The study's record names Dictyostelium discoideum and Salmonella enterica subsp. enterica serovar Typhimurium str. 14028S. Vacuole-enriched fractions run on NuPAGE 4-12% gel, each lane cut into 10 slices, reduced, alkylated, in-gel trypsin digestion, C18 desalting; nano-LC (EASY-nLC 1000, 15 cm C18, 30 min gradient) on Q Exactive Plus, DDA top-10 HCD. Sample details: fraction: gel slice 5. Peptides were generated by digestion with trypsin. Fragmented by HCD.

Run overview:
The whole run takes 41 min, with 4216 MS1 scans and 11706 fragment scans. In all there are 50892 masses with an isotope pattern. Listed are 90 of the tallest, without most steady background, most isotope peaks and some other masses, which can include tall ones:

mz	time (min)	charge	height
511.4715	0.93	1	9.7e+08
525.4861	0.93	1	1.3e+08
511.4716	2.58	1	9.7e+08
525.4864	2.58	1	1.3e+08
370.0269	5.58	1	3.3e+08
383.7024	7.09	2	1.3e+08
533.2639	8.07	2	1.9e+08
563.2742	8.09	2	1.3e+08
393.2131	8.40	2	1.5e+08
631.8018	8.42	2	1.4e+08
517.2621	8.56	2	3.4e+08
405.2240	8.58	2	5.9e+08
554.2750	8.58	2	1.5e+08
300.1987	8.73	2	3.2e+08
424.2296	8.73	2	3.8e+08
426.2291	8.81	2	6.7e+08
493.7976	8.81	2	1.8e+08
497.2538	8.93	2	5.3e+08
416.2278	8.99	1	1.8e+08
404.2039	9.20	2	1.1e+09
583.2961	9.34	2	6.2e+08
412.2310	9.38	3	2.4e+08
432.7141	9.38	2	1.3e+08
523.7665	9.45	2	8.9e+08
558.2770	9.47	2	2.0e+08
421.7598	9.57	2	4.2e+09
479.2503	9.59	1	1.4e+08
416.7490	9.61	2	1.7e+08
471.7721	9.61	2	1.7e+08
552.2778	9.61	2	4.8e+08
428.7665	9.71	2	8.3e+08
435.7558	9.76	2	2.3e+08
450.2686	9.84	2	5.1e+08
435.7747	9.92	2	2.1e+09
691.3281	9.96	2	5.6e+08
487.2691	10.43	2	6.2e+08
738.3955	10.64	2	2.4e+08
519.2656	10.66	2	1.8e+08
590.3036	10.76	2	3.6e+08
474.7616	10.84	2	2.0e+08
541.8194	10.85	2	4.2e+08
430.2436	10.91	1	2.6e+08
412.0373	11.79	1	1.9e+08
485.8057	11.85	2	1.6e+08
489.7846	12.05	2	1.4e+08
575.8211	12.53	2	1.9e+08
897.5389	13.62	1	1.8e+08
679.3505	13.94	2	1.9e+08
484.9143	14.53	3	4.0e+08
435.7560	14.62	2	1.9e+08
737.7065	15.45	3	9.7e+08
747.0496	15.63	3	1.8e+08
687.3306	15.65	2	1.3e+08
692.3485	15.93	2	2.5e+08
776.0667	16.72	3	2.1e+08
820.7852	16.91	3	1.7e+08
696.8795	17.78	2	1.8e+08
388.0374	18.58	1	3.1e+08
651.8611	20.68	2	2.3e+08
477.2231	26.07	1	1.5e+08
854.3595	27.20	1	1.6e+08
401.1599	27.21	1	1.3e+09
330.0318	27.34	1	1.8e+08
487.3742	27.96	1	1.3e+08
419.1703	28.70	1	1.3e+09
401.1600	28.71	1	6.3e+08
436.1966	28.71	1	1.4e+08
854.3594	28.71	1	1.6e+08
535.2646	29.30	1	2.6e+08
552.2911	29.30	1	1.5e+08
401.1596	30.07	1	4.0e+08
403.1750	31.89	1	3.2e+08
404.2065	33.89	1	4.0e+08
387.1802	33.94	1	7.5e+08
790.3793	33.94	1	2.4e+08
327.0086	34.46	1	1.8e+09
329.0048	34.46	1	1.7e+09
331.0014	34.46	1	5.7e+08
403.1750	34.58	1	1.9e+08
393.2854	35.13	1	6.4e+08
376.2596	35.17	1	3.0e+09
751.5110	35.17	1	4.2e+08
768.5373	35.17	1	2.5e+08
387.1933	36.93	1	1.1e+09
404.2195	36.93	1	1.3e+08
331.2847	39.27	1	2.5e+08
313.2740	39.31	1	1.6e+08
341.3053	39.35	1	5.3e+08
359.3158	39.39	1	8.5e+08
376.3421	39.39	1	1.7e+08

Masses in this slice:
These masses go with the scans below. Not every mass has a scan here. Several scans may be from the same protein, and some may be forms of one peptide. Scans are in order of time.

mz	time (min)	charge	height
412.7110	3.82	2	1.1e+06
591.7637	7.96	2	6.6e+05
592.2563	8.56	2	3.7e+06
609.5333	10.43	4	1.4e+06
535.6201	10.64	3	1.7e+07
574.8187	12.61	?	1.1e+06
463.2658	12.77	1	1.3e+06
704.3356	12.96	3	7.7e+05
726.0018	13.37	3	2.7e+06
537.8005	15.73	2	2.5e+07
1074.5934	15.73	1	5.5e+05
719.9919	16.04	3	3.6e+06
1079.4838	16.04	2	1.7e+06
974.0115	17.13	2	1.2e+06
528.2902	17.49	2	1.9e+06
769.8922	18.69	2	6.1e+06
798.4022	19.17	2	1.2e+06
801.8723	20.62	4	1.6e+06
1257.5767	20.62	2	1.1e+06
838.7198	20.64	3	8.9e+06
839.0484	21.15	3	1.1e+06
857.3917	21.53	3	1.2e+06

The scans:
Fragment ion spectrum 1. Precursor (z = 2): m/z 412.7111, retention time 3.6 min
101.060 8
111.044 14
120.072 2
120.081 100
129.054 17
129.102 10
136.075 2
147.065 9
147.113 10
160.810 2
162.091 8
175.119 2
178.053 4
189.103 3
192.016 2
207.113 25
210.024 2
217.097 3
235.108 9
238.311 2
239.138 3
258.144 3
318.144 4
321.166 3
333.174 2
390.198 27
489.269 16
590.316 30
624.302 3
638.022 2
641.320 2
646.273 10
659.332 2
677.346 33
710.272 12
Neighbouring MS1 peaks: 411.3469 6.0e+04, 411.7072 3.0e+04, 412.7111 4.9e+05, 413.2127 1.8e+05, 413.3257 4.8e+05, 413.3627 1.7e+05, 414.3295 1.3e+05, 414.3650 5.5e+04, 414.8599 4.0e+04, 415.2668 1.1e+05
Peak assignments: 147.113 is y1 +K, 333.174 is y3 +GE, 390.198 is y4 +G, 489.269 is y5 +V, 590.316 is y6 +T, 677.346 is y7 +S, 235.108 is b2 +FS, 129.102 is y1-H2O, 258.144 is y2-H2O, 659.332 is y7-H2O, 217.097 is b2-H2O, 318.144 is b3-H2O, 207.113 is a2, 120.081 is immonium F
Ranking: {"FSTVGGEK": 0.99}
From: Catalase-A (catA, O77229)

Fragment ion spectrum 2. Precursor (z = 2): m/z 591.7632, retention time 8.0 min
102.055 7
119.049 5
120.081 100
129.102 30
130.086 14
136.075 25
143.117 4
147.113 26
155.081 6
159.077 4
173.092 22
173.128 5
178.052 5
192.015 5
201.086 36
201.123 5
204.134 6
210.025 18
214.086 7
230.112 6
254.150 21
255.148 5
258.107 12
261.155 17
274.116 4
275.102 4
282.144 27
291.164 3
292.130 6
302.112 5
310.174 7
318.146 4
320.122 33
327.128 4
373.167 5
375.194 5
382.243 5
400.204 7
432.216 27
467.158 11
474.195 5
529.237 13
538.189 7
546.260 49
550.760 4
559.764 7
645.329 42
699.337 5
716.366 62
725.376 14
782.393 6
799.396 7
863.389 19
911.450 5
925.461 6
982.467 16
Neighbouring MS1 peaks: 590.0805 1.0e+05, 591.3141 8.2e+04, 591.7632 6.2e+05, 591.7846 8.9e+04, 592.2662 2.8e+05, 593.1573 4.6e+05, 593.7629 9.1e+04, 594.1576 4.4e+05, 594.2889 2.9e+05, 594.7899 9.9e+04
Peak assignments: 147.113 is y1 +K, 204.134 is y2 +G, 261.155 is y3 +G, 375.194 is y4 +N, 432.216 is y5 +G, 546.260 is y6 +N, 645.329 is y7 +V, 716.366 is y8 +A, 863.389 is y9 +M[Oxidation], 320.122 is b3 +DGF, 467.158 is b4 +M[Oxidation], 538.189 is b5 +A, 129.102 is y1-H2O, 130.086 is y1-NH3, 529.237 is y6-NH3, 699.337 is y8-NH3, 799.396 is y9-CH4SO, 302.112 is b3-H2O, 474.195 is b5-CH4SO, 292.130 is a3, 559.764 is parent-CH4SO++, 318.146 is internal M[Oxidation]AV, 120.081 is immonium F
Ranking: {"DGFM[Oxidation]AVNGNGGK": 0.99}
From: Catalase-A (catA, O77229)

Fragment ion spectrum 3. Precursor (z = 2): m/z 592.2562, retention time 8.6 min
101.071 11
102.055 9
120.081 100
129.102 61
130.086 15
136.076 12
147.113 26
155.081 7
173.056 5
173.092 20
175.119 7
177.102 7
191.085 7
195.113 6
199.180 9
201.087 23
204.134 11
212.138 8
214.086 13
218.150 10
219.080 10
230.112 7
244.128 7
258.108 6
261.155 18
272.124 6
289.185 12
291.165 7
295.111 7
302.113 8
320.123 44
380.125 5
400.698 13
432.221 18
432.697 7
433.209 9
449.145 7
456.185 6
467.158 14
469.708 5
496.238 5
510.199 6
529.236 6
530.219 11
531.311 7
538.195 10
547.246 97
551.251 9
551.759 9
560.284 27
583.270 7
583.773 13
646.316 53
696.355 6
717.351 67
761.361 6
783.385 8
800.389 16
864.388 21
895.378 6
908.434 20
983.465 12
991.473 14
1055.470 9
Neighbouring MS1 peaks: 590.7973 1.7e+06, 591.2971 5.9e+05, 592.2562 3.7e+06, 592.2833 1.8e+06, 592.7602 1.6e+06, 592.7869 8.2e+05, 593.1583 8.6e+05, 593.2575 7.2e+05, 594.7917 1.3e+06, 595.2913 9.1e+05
Compared with scan 2, the neutral mass is about 0.99 Da heavier. Recurring here: scan 2's b3, b4, b5, y1, y2, y3 and y5. Shifted by that mass: scan 2's y6 to 547.246, y7 to 646.316, y8 to 717.351, y9 to 864.388.
Peak assignments: 147.113 is y1 +K, 204.134 is y2 +G, 261.155 is y3 +G, 432.221 is y5 +GN, 547.246 is y6 +N[Deamidated], 646.316 is y7 +V, 717.351 is y8 +A, 864.388 is y9 +M[Oxidation], 432.697 is y9++, 173.056 is b2 +DG, 320.123 is b3 +F, 467.158 is b4 +M[Oxidation], 538.195 is b5 +A, 129.102 is y1-H2O, 130.086 is y1-NH3, 244.128 is y3-NH3, 530.219 is y6-NH3, 800.389 is y9-CH4SO, 400.698 is y9-CH4SO++, 302.113 is b3-H2O, 449.145 is b4-H2O, 510.199 is a5, 191.085 is internal M[Oxidation]A-CO, 219.080 is internal M[Oxidation]A, 272.124 is internal VN[Deamidated]G, 295.111 is internal FM[Oxidation], 120.081 is immonium F
Ranking: {"DGFM[Oxidation]AVN[Deamidated]GNGGK": 0.65, "DGFM[Oxidation]AVNGN[Deamidated]GGK": 0.30}
Too few site-determining ions to place the modification firmly.
From: Catalase-A (catA, O77229)

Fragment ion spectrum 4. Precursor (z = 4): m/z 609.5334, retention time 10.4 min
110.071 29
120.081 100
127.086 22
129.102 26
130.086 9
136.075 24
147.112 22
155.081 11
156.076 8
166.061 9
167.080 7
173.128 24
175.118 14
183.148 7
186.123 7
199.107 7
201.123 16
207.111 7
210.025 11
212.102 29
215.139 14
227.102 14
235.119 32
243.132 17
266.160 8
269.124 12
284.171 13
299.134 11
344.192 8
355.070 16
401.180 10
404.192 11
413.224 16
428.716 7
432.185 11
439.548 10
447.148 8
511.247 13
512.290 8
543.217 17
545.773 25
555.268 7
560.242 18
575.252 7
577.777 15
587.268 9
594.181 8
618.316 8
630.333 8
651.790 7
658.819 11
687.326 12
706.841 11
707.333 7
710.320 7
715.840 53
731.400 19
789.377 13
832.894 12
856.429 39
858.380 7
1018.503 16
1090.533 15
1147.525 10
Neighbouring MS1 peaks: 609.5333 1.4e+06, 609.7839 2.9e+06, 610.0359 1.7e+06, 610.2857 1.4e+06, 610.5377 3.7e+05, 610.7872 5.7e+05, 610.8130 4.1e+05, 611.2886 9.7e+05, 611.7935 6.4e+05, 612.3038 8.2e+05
Peak assignments: 147.112 is y1 +K, 284.171 is y2 +H, 630.333 is y5 +FAQ, 856.429 is y7 +PE, 428.716 is y7++, 1090.533 is y9 +PH, 545.773 is y9++, 658.819 is y11++ +PE, 439.548 is y11+++, 687.326 is y12++ +G, 715.840 is y13++ +G, 789.377 is y14++ +F, 832.894 is y15++ +S, 155.081 is b2 +GP, 269.124 is b3 +N, 432.185 is b4 +Y, 560.242 is b5 +Q, 858.380 is b8 +PNS, 129.102 is y1-H2O, 130.086 is y1-NH3, 266.160 is y2-H2O, 706.841 is y13-H2O++, 707.333 is y13-NH3++, 543.217 is b5-NH3, 127.086 is a2, 404.192 is a4, 199.107 is internal PE-CO, 212.102 is internal PN, 227.102 is internal PE, 235.119 is internal PH, 299.134 is internal PNS, 710.320 is internal PEFAQH, 110.071 is immonium H, 120.081 is immonium F, 136.075 is immonium Y
Ranking: {"GPNYQPNSFGGPEPHPEFAQHK": 0.99}
From: Catalase-A (catA, O77229)

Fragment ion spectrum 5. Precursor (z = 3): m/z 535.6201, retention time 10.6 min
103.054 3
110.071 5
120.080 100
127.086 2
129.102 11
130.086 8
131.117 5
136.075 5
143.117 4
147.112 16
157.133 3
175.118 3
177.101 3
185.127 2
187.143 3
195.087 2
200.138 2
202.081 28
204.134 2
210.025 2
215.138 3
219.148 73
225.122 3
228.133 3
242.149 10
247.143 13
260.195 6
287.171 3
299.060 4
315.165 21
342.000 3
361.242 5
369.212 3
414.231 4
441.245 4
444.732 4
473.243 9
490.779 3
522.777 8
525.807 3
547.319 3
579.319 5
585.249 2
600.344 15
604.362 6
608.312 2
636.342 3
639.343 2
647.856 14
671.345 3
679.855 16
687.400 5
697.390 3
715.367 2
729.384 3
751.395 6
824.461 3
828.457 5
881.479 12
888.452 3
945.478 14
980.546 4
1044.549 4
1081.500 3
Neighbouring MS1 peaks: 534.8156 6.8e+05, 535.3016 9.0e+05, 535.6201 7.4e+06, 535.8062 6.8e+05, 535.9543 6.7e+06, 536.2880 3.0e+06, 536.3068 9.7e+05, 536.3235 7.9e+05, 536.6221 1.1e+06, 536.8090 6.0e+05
Peak assignments: 147.112 is y1 +K, 260.195 is y2 +I, 361.242 is y3 +T, 604.362 is y6 +SGV, 751.395 is y7 +M[Oxidation], 888.452 is y8 +H, 444.732 is y8++, 945.478 is y9 +G, 473.243 is y9++, 1044.549 is y10 +V, 522.777 is y10++, 579.319 is y11++ +L, 636.342 is y12++ +N, 679.855 is y13++ +S, 729.384 is y14++ +V, 247.143 is b2 +FV, 129.102 is y1-H2O, 130.086 is y1-NH3, 687.400 is y7-CH4SO, 824.461 is y8-CH4SO, 881.479 is y9-CH4SO, 441.245 is y9-CH4SO++, 980.546 is y10-CH4SO, 490.779 is y10-CH4SO++, 547.319 is y11-CH4SO++, 647.856 is y13-CH4SO++, 671.345 is y13-NH3++, 697.390 is y14-CH4SO++, 219.148 is a2, 187.143 is internal TI-CO, 195.087 is internal GH, 200.138 is internal NL-CO, 202.081 is internal SN, 215.138 is internal TI, 228.133 is internal NL, 315.165 is internal SNL, 414.231 is internal VSNL, 110.071 is immonium H, 120.080 is immonium F
Ranking: {"FVSNLVGHM[Oxidation]SGVTIK": 0.99}
From: Catalase-A (catA, O77229)

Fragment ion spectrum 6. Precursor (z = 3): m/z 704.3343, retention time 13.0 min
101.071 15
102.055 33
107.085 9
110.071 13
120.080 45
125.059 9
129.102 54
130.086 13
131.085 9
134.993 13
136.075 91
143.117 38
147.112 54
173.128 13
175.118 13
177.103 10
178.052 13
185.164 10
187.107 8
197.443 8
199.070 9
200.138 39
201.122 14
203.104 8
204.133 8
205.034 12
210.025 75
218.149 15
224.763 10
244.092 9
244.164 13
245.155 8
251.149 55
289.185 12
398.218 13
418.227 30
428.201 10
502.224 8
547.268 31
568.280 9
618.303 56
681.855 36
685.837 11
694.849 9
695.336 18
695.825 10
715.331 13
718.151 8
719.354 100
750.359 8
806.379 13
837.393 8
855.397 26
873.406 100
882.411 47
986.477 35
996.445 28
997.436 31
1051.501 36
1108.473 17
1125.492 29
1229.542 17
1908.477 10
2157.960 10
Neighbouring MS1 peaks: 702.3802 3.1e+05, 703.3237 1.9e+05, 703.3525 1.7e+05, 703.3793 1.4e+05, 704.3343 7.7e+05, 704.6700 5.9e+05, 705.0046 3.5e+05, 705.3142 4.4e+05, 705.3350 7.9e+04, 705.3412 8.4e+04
Peak assignments: 147.112 is y1 +K, 218.149 is y2 +A, 289.185 is y3 +A, 418.227 is y4 +E, 547.268 is y5 +E, 618.303 is y6 +A, 719.354 is y7 +T, 882.411 is y8 +Y, 997.436 is y9 +N[Deamidated], 1125.492 is y10 +Q, 251.149 is b2 +LH, 398.218 is b3 +F, 715.331 is b6 +TSE, 873.406 is b8 +TG, 986.477 is b9 +I, 129.102 is y1-H2O, 130.086 is y1-NH3, 200.138 is y2-H2O, 201.122 is y2-NH3, 1108.473 is y10-NH3, 568.280 is b5-H2O, 855.397 is b8-H2O, 428.201 is b8-H2O++, 244.092 is internal QN[Deamidated], 101.071 is immonium Q, 102.055 is immonium E, 110.071 is immonium H, 120.080 is immonium F, 136.075 is immonium Y
Ranking: {"LHFTSETGIQN[Deamidated]YTAEEAAK": 0.85}
From: Catalase-A (catA, O77229)

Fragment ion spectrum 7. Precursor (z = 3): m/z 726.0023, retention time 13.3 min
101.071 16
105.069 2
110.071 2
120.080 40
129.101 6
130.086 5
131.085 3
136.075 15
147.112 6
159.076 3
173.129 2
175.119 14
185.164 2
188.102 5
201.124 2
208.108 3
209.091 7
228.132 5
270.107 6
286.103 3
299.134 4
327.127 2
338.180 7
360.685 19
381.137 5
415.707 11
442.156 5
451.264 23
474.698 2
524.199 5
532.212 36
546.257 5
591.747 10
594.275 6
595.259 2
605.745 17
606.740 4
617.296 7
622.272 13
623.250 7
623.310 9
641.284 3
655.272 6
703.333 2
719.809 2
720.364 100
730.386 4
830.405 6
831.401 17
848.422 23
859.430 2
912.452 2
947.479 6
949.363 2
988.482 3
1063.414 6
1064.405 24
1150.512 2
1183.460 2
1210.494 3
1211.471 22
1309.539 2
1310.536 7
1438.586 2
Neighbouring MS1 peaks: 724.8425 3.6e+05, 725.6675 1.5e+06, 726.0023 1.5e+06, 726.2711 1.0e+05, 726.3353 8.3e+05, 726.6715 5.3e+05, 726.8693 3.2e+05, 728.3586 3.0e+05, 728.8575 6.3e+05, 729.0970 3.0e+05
Peak assignments: 175.119 is y1 +R, 338.180 is y2 +Y, 451.264 is y3 +L, 623.310 is y5 +GD, 720.364 is y6 +P, 360.685 is y6++, 848.422 is y7 +Q, 703.333 is y6-NH3, 830.405 is y7-H2O, 831.401 is y7-NH3, 415.707 is y7-H2O++, 208.108 is b2-H2O, 209.091 is b2-NH3, 622.272 is b5-H2O, 623.250 is b5-NH3, 474.698 is b8-H2O++, 1063.414 is b9-H2O, 1064.405 is b9-NH3, 532.212 is b9-H2O++, 1210.494 is b10-H2O, 1211.471 is b10-NH3, 605.745 is b10-H2O++, 1310.536 is b11-NH3, 1438.586 is b12-NH3, 101.071 is a1, 228.132 is internal VQ, 270.107 is internal PGD, 327.127 is internal PND, 442.156 is internal PNDD, 546.257 is internal PGDLY, 110.071 is immonium H, 120.080 is immonium F, 136.075 is immonium Y
Ranking: {"QPYNHPNDDFVQPGDLYR selected as M+1": 0.90}
From: Catalase-A (catA, O77229)

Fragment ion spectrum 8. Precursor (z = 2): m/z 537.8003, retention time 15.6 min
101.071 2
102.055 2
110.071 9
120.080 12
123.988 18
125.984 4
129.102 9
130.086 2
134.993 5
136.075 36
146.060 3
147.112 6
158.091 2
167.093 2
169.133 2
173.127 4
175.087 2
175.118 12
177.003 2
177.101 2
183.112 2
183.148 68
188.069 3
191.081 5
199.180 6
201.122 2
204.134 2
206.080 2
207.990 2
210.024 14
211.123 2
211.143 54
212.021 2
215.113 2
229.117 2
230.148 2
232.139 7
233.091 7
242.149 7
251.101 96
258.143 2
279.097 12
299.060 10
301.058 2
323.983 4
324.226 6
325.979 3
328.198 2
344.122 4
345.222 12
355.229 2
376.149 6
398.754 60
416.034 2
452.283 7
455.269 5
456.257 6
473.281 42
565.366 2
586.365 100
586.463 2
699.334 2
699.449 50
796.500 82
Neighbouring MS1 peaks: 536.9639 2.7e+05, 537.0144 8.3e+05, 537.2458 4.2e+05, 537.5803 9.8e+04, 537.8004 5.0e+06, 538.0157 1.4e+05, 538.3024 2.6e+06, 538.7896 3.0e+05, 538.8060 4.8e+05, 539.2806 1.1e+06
Peak assignments: 175.118 is y1 +R, 232.139 is y2 +G, 345.222 is y3 +I, 473.281 is y4 +Q, 586.365 is y5 +I, 699.449 is y6 +L, 796.500 is y7 +P, 398.754 is y7++, 279.097 is b2 +DY, 376.149 is b3 +P, 158.091 is y1-NH3, 215.113 is y2-NH3, 328.198 is y3-NH3, 455.269 is y4-H2O, 456.257 is y4-NH3, 251.101 is a2, 183.148 is internal PL-CO, 211.143 is internal PL, 242.149 is internal IQ, 324.226 is internal PLI, 452.283 is internal PLIQ, 565.366 is internal PLIQI, 101.071 is immonium Q, 136.075 is immonium Y
Ranking: {"DYPLIQIGR": 0.99}
From: Catalase-A (catA, O77229)

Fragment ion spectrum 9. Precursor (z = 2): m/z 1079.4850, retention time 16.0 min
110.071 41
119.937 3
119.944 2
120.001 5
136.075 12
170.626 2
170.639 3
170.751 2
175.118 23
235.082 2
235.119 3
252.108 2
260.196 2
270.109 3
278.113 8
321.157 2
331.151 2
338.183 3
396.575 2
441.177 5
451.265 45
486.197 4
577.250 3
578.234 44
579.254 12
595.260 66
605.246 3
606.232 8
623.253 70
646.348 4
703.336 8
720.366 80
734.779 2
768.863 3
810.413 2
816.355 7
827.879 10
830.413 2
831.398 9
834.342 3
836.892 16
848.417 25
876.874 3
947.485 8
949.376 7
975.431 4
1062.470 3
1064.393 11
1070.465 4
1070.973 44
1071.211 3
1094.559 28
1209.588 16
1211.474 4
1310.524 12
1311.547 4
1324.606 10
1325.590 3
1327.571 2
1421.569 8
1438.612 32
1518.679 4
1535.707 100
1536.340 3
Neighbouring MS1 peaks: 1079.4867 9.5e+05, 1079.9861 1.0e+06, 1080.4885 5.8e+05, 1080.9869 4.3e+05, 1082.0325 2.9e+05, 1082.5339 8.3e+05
Peak assignments: 175.118 is y1 +R, 338.183 is y2 +Y, 451.265 is y3 +L, 720.366 is y6 +PGD, 848.417 is y7 +Q, 947.485 is y8 +V, 1094.559 is y9 +F, 1209.588 is y10 +D, 1324.606 is y11 +D, 1535.707 is y13 +PN, 836.892 is y14++ +H, 975.431 is y16++ +YN, 486.197 is b4, 623.253 is b5 +H, 834.342 is b7 +PN, 949.376 is b8 +D, 1064.393 is b9 +D, 1211.474 is b10 +F, 606.232 is b10++, 1310.524 is b11 +V, 1438.612 is b12 +Q, 321.157 is y2-NH3, 703.336 is y6-NH3, 830.413 is y7-H2O, 831.398 is y7-NH3, 1518.679 is y13-NH3, 827.879 is y14-H2O++, 605.246 is b5-H2O, 816.355 is b7-H2O, 1421.569 is b12-NH3, 595.260 is a5, 1070.465 is parent-H2O++, 1070.973 is parent-NH3++, 235.119 is internal HP, 252.108 is internal NH, 270.109 is internal PGD, 278.113 is internal YN, 110.071 is immonium H, 136.075 is immonium Y
Ranking: {"[Gln->pyro-Glu]-QPYNHPNDDFVQPGDLYR": 0.99}
From: Catalase-A (catA, O77229)

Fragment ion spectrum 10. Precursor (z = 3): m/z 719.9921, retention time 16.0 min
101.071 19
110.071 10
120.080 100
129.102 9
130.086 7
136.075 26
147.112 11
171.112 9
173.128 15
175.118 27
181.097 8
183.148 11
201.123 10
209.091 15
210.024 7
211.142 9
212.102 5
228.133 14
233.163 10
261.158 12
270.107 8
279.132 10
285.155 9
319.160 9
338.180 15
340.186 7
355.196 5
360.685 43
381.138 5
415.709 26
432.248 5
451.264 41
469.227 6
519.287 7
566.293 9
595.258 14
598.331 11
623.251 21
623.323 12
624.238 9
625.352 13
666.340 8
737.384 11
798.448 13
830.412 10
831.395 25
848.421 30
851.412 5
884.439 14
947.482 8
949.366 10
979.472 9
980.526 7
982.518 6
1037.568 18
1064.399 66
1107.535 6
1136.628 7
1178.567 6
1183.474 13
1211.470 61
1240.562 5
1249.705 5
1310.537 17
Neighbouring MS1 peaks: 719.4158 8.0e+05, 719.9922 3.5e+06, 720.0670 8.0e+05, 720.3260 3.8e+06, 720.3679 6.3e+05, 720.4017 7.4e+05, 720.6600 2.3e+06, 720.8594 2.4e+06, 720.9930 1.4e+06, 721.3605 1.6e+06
Same neutral mass as scan 9, in a different charge state and at about the same time. Shared peaks include that scan's b9, b10, b11, y1, y2, y3, y7 and y8.
Peak assignments: 175.118 is y1 +R, 338.180 is y2 +Y, 451.264 is y3 +L, 566.293 is y4 +D, 360.685 is y6++ +PG, 848.421 is y7 +Q, 947.482 is y8 +V, 209.091 is b2 +[Gln->pyro-Glu]-QP, 623.251 is b5 +YNH, 949.366 is b8 +PND, 1064.399 is b9 +D, 1211.470 is b10 +F, 1310.537 is b11 +V, 830.412 is y7-H2O, 831.395 is y7-NH3, 415.709 is y7-H2O++, 181.097 is a2, 595.258 is a5, 1183.474 is a10, 212.102 is internal PN, 228.133 is internal VQ, 270.107 is internal PGD, 101.071 is immonium Q, 110.071 is immonium H, 120.080 is immonium F, 136.075 is immonium Y
Ranking: {"[Gln->pyro-Glu]-QPYNHPNDDFVQPGDLYR": 0.99}
From: Catalase-A (catA, O77229)

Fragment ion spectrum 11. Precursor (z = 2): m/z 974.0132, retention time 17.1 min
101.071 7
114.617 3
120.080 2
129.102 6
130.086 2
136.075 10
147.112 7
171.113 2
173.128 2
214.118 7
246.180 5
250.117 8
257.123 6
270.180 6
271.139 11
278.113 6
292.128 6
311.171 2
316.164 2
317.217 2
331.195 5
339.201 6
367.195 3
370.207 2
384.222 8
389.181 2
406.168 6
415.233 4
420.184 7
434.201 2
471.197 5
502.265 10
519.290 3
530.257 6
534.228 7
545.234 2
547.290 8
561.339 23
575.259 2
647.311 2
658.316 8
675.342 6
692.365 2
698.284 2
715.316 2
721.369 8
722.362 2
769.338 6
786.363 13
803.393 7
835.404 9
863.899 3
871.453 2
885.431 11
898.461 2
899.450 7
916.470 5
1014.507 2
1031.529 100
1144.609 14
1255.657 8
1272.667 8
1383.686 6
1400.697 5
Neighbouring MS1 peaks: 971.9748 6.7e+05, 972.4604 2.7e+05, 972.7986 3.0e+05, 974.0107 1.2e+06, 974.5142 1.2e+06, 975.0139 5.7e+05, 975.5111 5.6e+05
Peak assignments: 147.112 is y1 +K, 246.180 is y2 +V, 317.217 is y3 +A, 561.339 is y5 +PF, 721.369 is y6 +C[Carbamidomethyl], 835.404 is y7 +N, 1031.529 is y9 +PV, 1144.609 is y10 +I, 1272.667 is y11 +Q, 171.113 is b2 +LG, 270.180 is b3 +V, 384.222 is b4 +N, 547.290 is b5 +Y, 675.342 is b6 +Q, 803.393 is b7 +Q, 129.102 is y1-H2O, 130.086 is y1-NH3, 1014.507 is y9-NH3, 1255.657 is y11-NH3, 1383.686 is y12-NH3, 692.365 is y12-NH3++, 367.195 is b4-NH3, 530.257 is b5-NH3, 658.316 is b6-NH3, 786.363 is b7-NH3, 898.461 is b8-H2O, 899.450 is b8-NH3, 519.290 is a5, 214.118 is internal VN, 250.117 is internal NY-CO, 257.123 is internal QQ, 271.139 is internal GVN, 278.113 is internal NY, 292.128 is internal YQ, 311.171 is internal PVN, 316.164 is internal PFA, 339.201 is internal QIP, 370.207 is internal QQI, 406.168 is internal NYQ, 415.233 is internal PFAV, 420.184 is internal YQQ, 434.201 is internal GVNY, 471.197 is internal PVNC[Carbamidomethyl], 534.228 is internal NYQQ, 715.316 is internal PVNC[Carbamidomethyl]PF, 101.071 is immonium Q, 120.080 is immonium F, 136.075 is immonium Y
Ranking: {"LGVNYQQIPVNC[Carbamidomethyl]PFAVK": 0.99}
From: Catalase-A (catA, O77229)

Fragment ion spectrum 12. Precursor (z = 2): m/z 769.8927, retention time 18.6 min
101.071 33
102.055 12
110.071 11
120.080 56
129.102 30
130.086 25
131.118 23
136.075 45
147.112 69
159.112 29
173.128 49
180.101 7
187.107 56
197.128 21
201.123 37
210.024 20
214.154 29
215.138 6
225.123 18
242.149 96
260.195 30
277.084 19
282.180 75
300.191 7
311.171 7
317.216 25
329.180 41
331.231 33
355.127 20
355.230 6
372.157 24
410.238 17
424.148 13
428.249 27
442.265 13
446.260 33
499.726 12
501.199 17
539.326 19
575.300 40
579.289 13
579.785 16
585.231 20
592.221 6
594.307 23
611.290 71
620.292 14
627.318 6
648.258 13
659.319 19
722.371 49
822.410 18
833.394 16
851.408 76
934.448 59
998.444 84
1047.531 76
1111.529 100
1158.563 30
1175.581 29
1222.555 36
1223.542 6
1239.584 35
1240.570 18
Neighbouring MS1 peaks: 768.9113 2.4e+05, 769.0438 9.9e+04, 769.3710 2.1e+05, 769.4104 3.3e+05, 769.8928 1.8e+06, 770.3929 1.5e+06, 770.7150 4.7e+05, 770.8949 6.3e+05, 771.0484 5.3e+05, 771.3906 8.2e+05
Peak assignments: 147.112 is y1 +K, 260.195 is y2 +L, 331.231 is y3 +A, 446.260 is y4 +D, 575.300 is y5 +E, 722.371 is y6 +F, 851.408 is y7 +E, 998.444 is y8 +M[Oxidation], 499.726 is y8++, 1111.529 is y9 +L, 1239.584 is y10 +Q, 620.292 is y10++, 187.107 is b2 +VS, 300.191 is b3 +I, 428.249 is b4 +Q, 129.102 is y1-H2O, 130.086 is y1-NH3, 833.394 is y7-H2O, 934.448 is y8-CH4SO, 1047.531 is y9-CH4SO, 1175.581 is y10-CH4SO, 1222.555 is y10-NH3, 611.290 is y10-H2O++, 282.180 is b3-H2O, 410.238 is b4-H2O, 159.112 is a2, 173.128 is internal SI-CO, 201.123 is internal SI, 214.154 is internal IQ-CO, 242.149 is internal IQ, 277.084 is internal M[Oxidation]E, 311.171 is internal SIQ-H2O, 329.180 is internal SIQ, 355.230 is internal IQL, 424.148 is internal M[Oxidation]EF, 442.265 is internal SIQL, 101.071 is immonium Q, 102.055 is immonium E, 120.080 is immonium F
Ranking: {"VSIQLM[Oxidation]EFEDALK": 0.99}
From: Catalase-A (catA, O77229)

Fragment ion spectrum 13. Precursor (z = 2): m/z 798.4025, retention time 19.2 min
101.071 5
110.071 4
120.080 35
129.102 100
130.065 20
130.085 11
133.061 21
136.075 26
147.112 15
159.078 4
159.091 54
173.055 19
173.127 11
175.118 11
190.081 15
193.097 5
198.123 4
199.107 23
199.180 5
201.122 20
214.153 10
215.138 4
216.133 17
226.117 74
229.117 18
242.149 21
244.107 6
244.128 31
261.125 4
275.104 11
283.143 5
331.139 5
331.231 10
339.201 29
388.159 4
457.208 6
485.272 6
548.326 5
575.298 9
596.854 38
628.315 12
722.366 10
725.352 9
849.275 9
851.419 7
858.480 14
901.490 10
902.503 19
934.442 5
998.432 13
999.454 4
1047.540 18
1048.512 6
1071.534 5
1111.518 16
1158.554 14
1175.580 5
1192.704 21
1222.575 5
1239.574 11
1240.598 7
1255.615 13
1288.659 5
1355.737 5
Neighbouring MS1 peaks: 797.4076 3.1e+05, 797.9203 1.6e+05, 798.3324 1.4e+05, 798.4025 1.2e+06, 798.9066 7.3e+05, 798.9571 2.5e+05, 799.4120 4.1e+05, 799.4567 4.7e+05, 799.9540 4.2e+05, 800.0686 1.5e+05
Compared with scan 12, this peptide measures about 57.02 Da heavier. Shared peaks include that scan's y1, y3, y5, y6, y7, y8, y9 and y10. Moved by the same mass: that scan's b2 to 244.128, b4 to 485.272.
Peak assignments: 147.112 is y1 +K, 331.231 is y3 +AL, 575.298 is y5 +ED, 722.366 is y6 +F, 851.419 is y7 +E, 998.432 is y8 +M[Oxidation], 1111.518 is y9 +L, 1239.574 is y10 +Q, 244.128 is b2 +[Carbamidomethyl]-VS, 485.272 is b4 +IQ, 130.085 is y1-NH3, 934.442 is y8-CH4SO, 1175.580 is y10-CH4SO, 1222.575 is y10-NH3, 1288.659 is y11-CH4SO, 226.117 is b2-H2O, 339.201 is b3-H2O, 129.102 is a1, 216.133 is a2, 173.127 is internal SI-CO, 201.122 is internal SI, 214.153 is internal IQ-CO, 242.149 is internal IQ, 261.125 is internal LM[Oxidation], 101.071 is immonium Q, 120.080 is immonium F
Ranking: {"[Carbamidomethyl]-VSIQLM[Oxidation]EFEDALK": 0.70}
From: Catalase-A (catA, O77229), if the peptide is right

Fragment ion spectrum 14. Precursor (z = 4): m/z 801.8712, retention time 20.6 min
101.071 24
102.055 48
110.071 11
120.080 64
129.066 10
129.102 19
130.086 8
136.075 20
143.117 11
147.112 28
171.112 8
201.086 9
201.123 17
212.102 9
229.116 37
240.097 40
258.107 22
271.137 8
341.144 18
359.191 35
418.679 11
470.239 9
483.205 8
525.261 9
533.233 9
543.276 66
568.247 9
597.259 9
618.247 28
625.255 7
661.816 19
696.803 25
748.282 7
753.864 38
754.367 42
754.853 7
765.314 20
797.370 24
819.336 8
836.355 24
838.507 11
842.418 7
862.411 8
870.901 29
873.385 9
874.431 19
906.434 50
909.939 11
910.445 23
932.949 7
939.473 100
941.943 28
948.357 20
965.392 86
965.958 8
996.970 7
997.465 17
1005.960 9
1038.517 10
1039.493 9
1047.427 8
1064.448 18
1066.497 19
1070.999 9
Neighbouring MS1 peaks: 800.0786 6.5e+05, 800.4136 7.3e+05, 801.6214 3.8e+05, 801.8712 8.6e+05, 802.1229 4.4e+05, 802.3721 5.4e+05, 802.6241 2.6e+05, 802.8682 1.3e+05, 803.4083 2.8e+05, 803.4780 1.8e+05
Peak assignments: 147.112 is y1 +K, 359.191 is y3 +PD, 543.276 is y5 +PS, 842.418 is y8 +GIE, 939.473 is y9 +P, 470.239 is y9++, 661.816 is y12++ +HM[Oxidation]V, 753.864 is y14++ +PS, 797.370 is y15++ +S, 870.901 is y16++ +F, 906.434 is y17++ +A, 941.943 is y18++ +A, 1005.960 is y19++ +Q, 212.102 is b2 +NP, 341.144 is b3 +E, 618.247 is b5 +NY, 765.314 is b6 +F, 836.355 is b7 +A, 965.392 is b8 +E, 1064.448 is b9 +V, 129.102 is y1-H2O, 130.086 is y1-NH3, 525.261 is y5-H2O, 862.411 is y16-NH3++, 874.431 is y17-CH4SO++, 932.949 is y18-H2O++, 996.970 is y19-H2O++, 997.465 is y19-NH3++, 748.282 is b6-NH3, 819.336 is b7-NH3, 948.357 is b8-NH3, 1047.427 is b9-NH3, 143.117 is internal GI-CO, 171.112 is internal GI, 201.086 is internal AE, 201.123 is internal EV-CO, 229.116 is internal EV, 240.097 is internal EQ-H2O, 258.107 is internal EQ, 271.137 is internal QAA, 568.247 is internal PSHM[Oxidation]V, 101.071 is immonium Q, 102.055 is immonium E, 110.071 is immonium H, 120.080 is immonium F, 136.075 is immonium Y, 754.367 is y14++ isotope
Ranking: {"NPENYFAEVEQAAFSPSHM[Oxidation]VPGIEPSPDK selected as M+1": 0.98}
From: Catalase-A (catA, O77229)

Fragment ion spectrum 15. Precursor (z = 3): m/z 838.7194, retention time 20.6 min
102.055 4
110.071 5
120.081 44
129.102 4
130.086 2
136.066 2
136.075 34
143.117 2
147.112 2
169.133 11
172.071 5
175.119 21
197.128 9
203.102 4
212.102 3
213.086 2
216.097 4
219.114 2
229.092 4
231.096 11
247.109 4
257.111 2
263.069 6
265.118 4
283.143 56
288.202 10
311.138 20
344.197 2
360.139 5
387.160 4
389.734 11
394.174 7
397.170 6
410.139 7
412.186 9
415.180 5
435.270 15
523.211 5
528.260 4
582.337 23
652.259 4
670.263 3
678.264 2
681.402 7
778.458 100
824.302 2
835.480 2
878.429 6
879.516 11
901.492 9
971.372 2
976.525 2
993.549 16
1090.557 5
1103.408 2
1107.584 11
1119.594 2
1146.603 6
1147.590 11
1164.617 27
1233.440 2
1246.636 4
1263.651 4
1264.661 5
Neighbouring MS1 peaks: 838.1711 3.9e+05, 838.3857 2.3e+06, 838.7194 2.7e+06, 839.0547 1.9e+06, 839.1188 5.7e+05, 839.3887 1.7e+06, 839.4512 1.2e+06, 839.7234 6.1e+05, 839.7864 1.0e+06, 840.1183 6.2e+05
Peak assignments: 175.119 is y1 +R, 288.202 is y2 +I, 435.270 is y3 +F, 582.337 is y4 +F, 681.402 is y5 +V, 778.458 is y6 +P, 389.734 is y6++, 879.516 is y7 +T, 993.549 is y8 +N, 1107.584 is y9 +N, 1164.617 is y10 +G, 311.138 is b2 +FY, 412.186 is b3 +T, 670.263 is b5 +EE, 976.525 is y8-NH3, 1090.557 is y9-NH3, 1146.603 is y10-H2O, 1147.590 is y10-NH3, 394.174 is b3-H2O, 523.211 is b4-H2O, 652.259 is b5-H2O, 824.302 is b7-NH3, 971.372 is b8-NH3, 1233.440 is b10-NH3, 283.143 is a2, 169.133 is internal PV-CO, 172.071 is internal GN, 197.128 is internal PV, 203.102 is internal TE-CO, 213.086 is internal TE-H2O, 216.097 is internal NT, 219.114 is internal M[Oxidation]V-CO, 229.092 is internal NN, 231.096 is internal TE, 247.109 is internal M[Oxidation]V, 263.069 is internal DM[Oxidation], 265.118 is internal YT, 344.197 is internal PVF, 360.139 is internal TEE, 387.160 is internal GNNT, 410.139 is internal FDM[Oxidation], 102.055 is immonium E, 120.081 is immonium F, 136.075 is immonium Y
Ranking: {"FYTEEGNFDM[Oxidation]VGNNTPVFFIR selected as M+1": 0.98}
From: Catalase-A (catA, O77229)

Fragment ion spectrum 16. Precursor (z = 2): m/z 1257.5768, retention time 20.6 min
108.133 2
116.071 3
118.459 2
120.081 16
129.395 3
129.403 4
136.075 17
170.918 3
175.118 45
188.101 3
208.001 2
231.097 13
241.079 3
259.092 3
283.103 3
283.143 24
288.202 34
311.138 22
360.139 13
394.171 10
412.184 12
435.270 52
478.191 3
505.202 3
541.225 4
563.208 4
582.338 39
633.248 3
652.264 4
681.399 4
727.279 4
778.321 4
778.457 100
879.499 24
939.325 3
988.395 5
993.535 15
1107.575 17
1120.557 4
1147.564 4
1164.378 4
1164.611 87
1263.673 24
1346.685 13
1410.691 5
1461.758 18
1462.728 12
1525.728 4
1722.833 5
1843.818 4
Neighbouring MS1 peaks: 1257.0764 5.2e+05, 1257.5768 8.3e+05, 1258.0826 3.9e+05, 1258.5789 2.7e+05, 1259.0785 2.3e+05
Peak assignments: 175.118 is y1 +R, 288.202 is y2 +I, 435.270 is y3 +F, 582.338 is y4 +F, 681.399 is y5 +V, 778.457 is y6 +P, 879.499 is y7 +T, 993.535 is y8 +N, 1107.575 is y9 +N, 1164.611 is y10 +G, 1263.673 is y11 +V, 1410.691 is y12 +M[Oxidation], 1525.728 is y13 +D, 311.138 is b2 +FY, 412.184 is b3 +T, 541.225 is b4 +E, 727.279 is b6 +EG, 988.395 is b8 +NF, 1147.564 is y10-NH3, 394.171 is b3-H2O, 652.264 is b5-H2O, 283.143 is a2, 231.097 is internal TE, 241.079 is internal EE-H2O, 259.092 is internal EE, 360.139 is internal TEE, 120.081 is immonium F, 136.075 is immonium Y
Ranking: {"FYTEEGNFDM[Oxidation]VGNNTPVFFIR selected as M+1": 0.99}
From: Catalase-A (catA, O77229)

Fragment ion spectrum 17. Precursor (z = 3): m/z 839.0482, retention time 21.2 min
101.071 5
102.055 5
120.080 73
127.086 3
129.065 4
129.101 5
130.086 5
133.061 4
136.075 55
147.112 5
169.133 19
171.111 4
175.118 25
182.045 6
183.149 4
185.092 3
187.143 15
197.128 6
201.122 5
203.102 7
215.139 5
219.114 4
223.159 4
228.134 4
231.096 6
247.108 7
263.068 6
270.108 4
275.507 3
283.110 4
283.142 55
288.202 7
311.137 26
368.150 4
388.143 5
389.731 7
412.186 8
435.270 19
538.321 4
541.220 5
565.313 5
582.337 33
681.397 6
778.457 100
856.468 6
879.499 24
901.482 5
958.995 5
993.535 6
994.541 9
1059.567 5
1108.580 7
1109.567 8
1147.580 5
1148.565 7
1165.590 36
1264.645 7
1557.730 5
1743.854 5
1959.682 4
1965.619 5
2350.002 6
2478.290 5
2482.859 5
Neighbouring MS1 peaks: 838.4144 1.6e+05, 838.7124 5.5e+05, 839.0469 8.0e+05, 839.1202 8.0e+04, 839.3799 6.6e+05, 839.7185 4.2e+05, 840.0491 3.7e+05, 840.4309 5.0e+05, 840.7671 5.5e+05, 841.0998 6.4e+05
Peak assignments: 175.118 is y1 +R, 288.202 is y2 +I, 435.270 is y3 +F, 582.337 is y4 +F, 681.397 is y5 +V, 778.457 is y6 +P, 389.731 is y6++, 879.499 is y7 +T, 994.541 is y8 +N[Deamidated], 1108.580 is y9 +N, 1165.590 is y10 +G, 1264.645 is y11 +V, 311.137 is b2 +FY, 412.186 is b3 +T, 541.220 is b4 +E, 565.313 is y4-NH3, 1147.580 is y10-H2O, 1148.565 is y10-NH3, 2350.002 is y20-NH3, 283.142 is a2, 169.133 is internal PV-CO, 197.128 is internal PV, 203.102 is internal TE-CO, 219.114 is internal M[Oxidation]V-CO, 231.096 is internal TE, 247.108 is internal M[Oxidation]V, 263.068 is internal DM[Oxidation], 388.143 is internal GNN[Deamidated]T, 102.055 is immonium E, 120.080 is immonium F, 136.075 is immonium Y
Ranking: {"FYTEEGNFDM[Oxidation]VGNN[Deamidated]TPVFFIR selected as M+1": 0.50, "FYTEEGNFDM[Oxidation]VGN[Deamidated]NTPVFFIR selected as M+1": 0.40}
From: Catalase-A (catA, O77229)

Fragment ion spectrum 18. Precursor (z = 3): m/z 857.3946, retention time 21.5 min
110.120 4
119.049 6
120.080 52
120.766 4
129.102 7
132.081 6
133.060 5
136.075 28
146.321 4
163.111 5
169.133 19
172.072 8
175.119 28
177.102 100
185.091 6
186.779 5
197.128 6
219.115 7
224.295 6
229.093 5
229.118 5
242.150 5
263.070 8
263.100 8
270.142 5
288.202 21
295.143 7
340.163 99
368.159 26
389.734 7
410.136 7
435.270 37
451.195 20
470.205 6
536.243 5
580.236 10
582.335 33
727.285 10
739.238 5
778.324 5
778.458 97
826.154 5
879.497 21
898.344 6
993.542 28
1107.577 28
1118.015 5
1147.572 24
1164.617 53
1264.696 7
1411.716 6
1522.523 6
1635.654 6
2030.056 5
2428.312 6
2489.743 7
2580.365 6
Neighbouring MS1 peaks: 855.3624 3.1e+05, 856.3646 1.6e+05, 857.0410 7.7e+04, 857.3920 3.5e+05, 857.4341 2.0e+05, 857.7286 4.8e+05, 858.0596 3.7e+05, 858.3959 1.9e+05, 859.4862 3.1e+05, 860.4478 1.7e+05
Peak assignments: 175.119 is y1 +R, 288.202 is y2 +I, 435.270 is y3 +F, 582.335 is y4 +F, 778.458 is y6 +PV, 389.734 is y6++, 879.497 is y7 +T, 993.542 is y8 +N, 1107.577 is y9 +N, 1164.617 is y10 +G, 368.159 is b2 +[Carbamidomethyl]-FY, 727.285 is b5 +TEE, 898.344 is b7 +GN, 1147.572 is y10-NH3, 451.195 is b3-H2O, 580.236 is b4-H2O, 177.102 is a1, 340.163 is a2, 169.133 is internal PV-CO, 172.072 is internal GN, 197.128 is internal PV, 229.093 is internal NN, 263.070 is internal DM[Oxidation], 263.100 is internal FD, 295.143 is internal FF, 410.136 is internal FDM[Oxidation], 120.080 is immonium F, 136.075 is immonium Y
Ranking: {"[Carbamidomethyl]-FYTEEGNFDM[Oxidation]VGNNTPVFFIR": 0.70}
From: Catalase-A (catA, O77229), if the peptide is right

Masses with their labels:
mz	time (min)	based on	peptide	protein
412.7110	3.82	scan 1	FSTVGGEK	catA
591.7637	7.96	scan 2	DGFM[Oxidation]AVNGNGGK	catA
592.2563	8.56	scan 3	DGFM[Oxidation]AVN[Deamidated]GNGGK (site uncertain)	catA
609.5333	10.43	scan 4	GPNYQPNSFGGPEPHPEFAQHK	catA
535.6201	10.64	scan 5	FVSNLVGHM[Oxidation]SGVTIK	catA
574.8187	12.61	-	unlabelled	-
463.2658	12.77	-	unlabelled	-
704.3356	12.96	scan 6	LHFTSETGIQN[Deamidated]YTAEEAAK	catA
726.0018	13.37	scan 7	QPYNHPNDDFVQPGDLYR selected as M+1	catA
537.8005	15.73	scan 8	DYPLIQIGR	catA
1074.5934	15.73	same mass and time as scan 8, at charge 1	DYPLIQIGR	catA
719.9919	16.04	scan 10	[Gln->pyro-Glu]-QPYNHPNDDFVQPGDLYR	catA
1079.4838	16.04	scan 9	[Gln->pyro-Glu]-QPYNHPNDDFVQPGDLYR	catA
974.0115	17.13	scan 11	LGVNYQQIPVNC[Carbamidomethyl]PFAVK	catA
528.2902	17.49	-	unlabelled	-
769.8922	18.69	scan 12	VSIQLM[Oxidation]EFEDALK	catA
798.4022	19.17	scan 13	[Carbamidomethyl]-VSIQLM[Oxidation]EFEDALK (uncertain)	catA, if the peptide is right
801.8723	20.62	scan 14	NPENYFAEVEQAAFSPSHM[Oxidation]VPGIEPSPDK selected as M+1	catA
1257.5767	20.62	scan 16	FYTEEGNFDM[Oxidation]VGNNTPVFFIR selected as M+1	catA
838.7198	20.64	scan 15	FYTEEGNFDM[Oxidation]VGNNTPVFFIR selected as M+1	catA
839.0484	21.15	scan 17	FYTEEGNFDM[Oxidation]VGNN[Deamidated]TPVFFIR selected as M+1 (uncertain)	catA
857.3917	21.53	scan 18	[Carbamidomethyl]-FYTEEGNFDM[Oxidation]VGNNTPVFFIR (uncertain)	catA, if the peptide is right

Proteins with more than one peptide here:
- Scans 1, 2, 3, 4, 5, 6, 7, 8, 9, 10, 11, 12, 14, 15, 16 and 17: 11 peptides of Catalase-A (catA, O77229). These scans cover residues 93-100, 116-136, 214-232, 259-271, 287-295, 301-329, 346-362, 371-404, 414-431 and 441-455 of its 496 residues. Scans 13 and 18 may belong here too.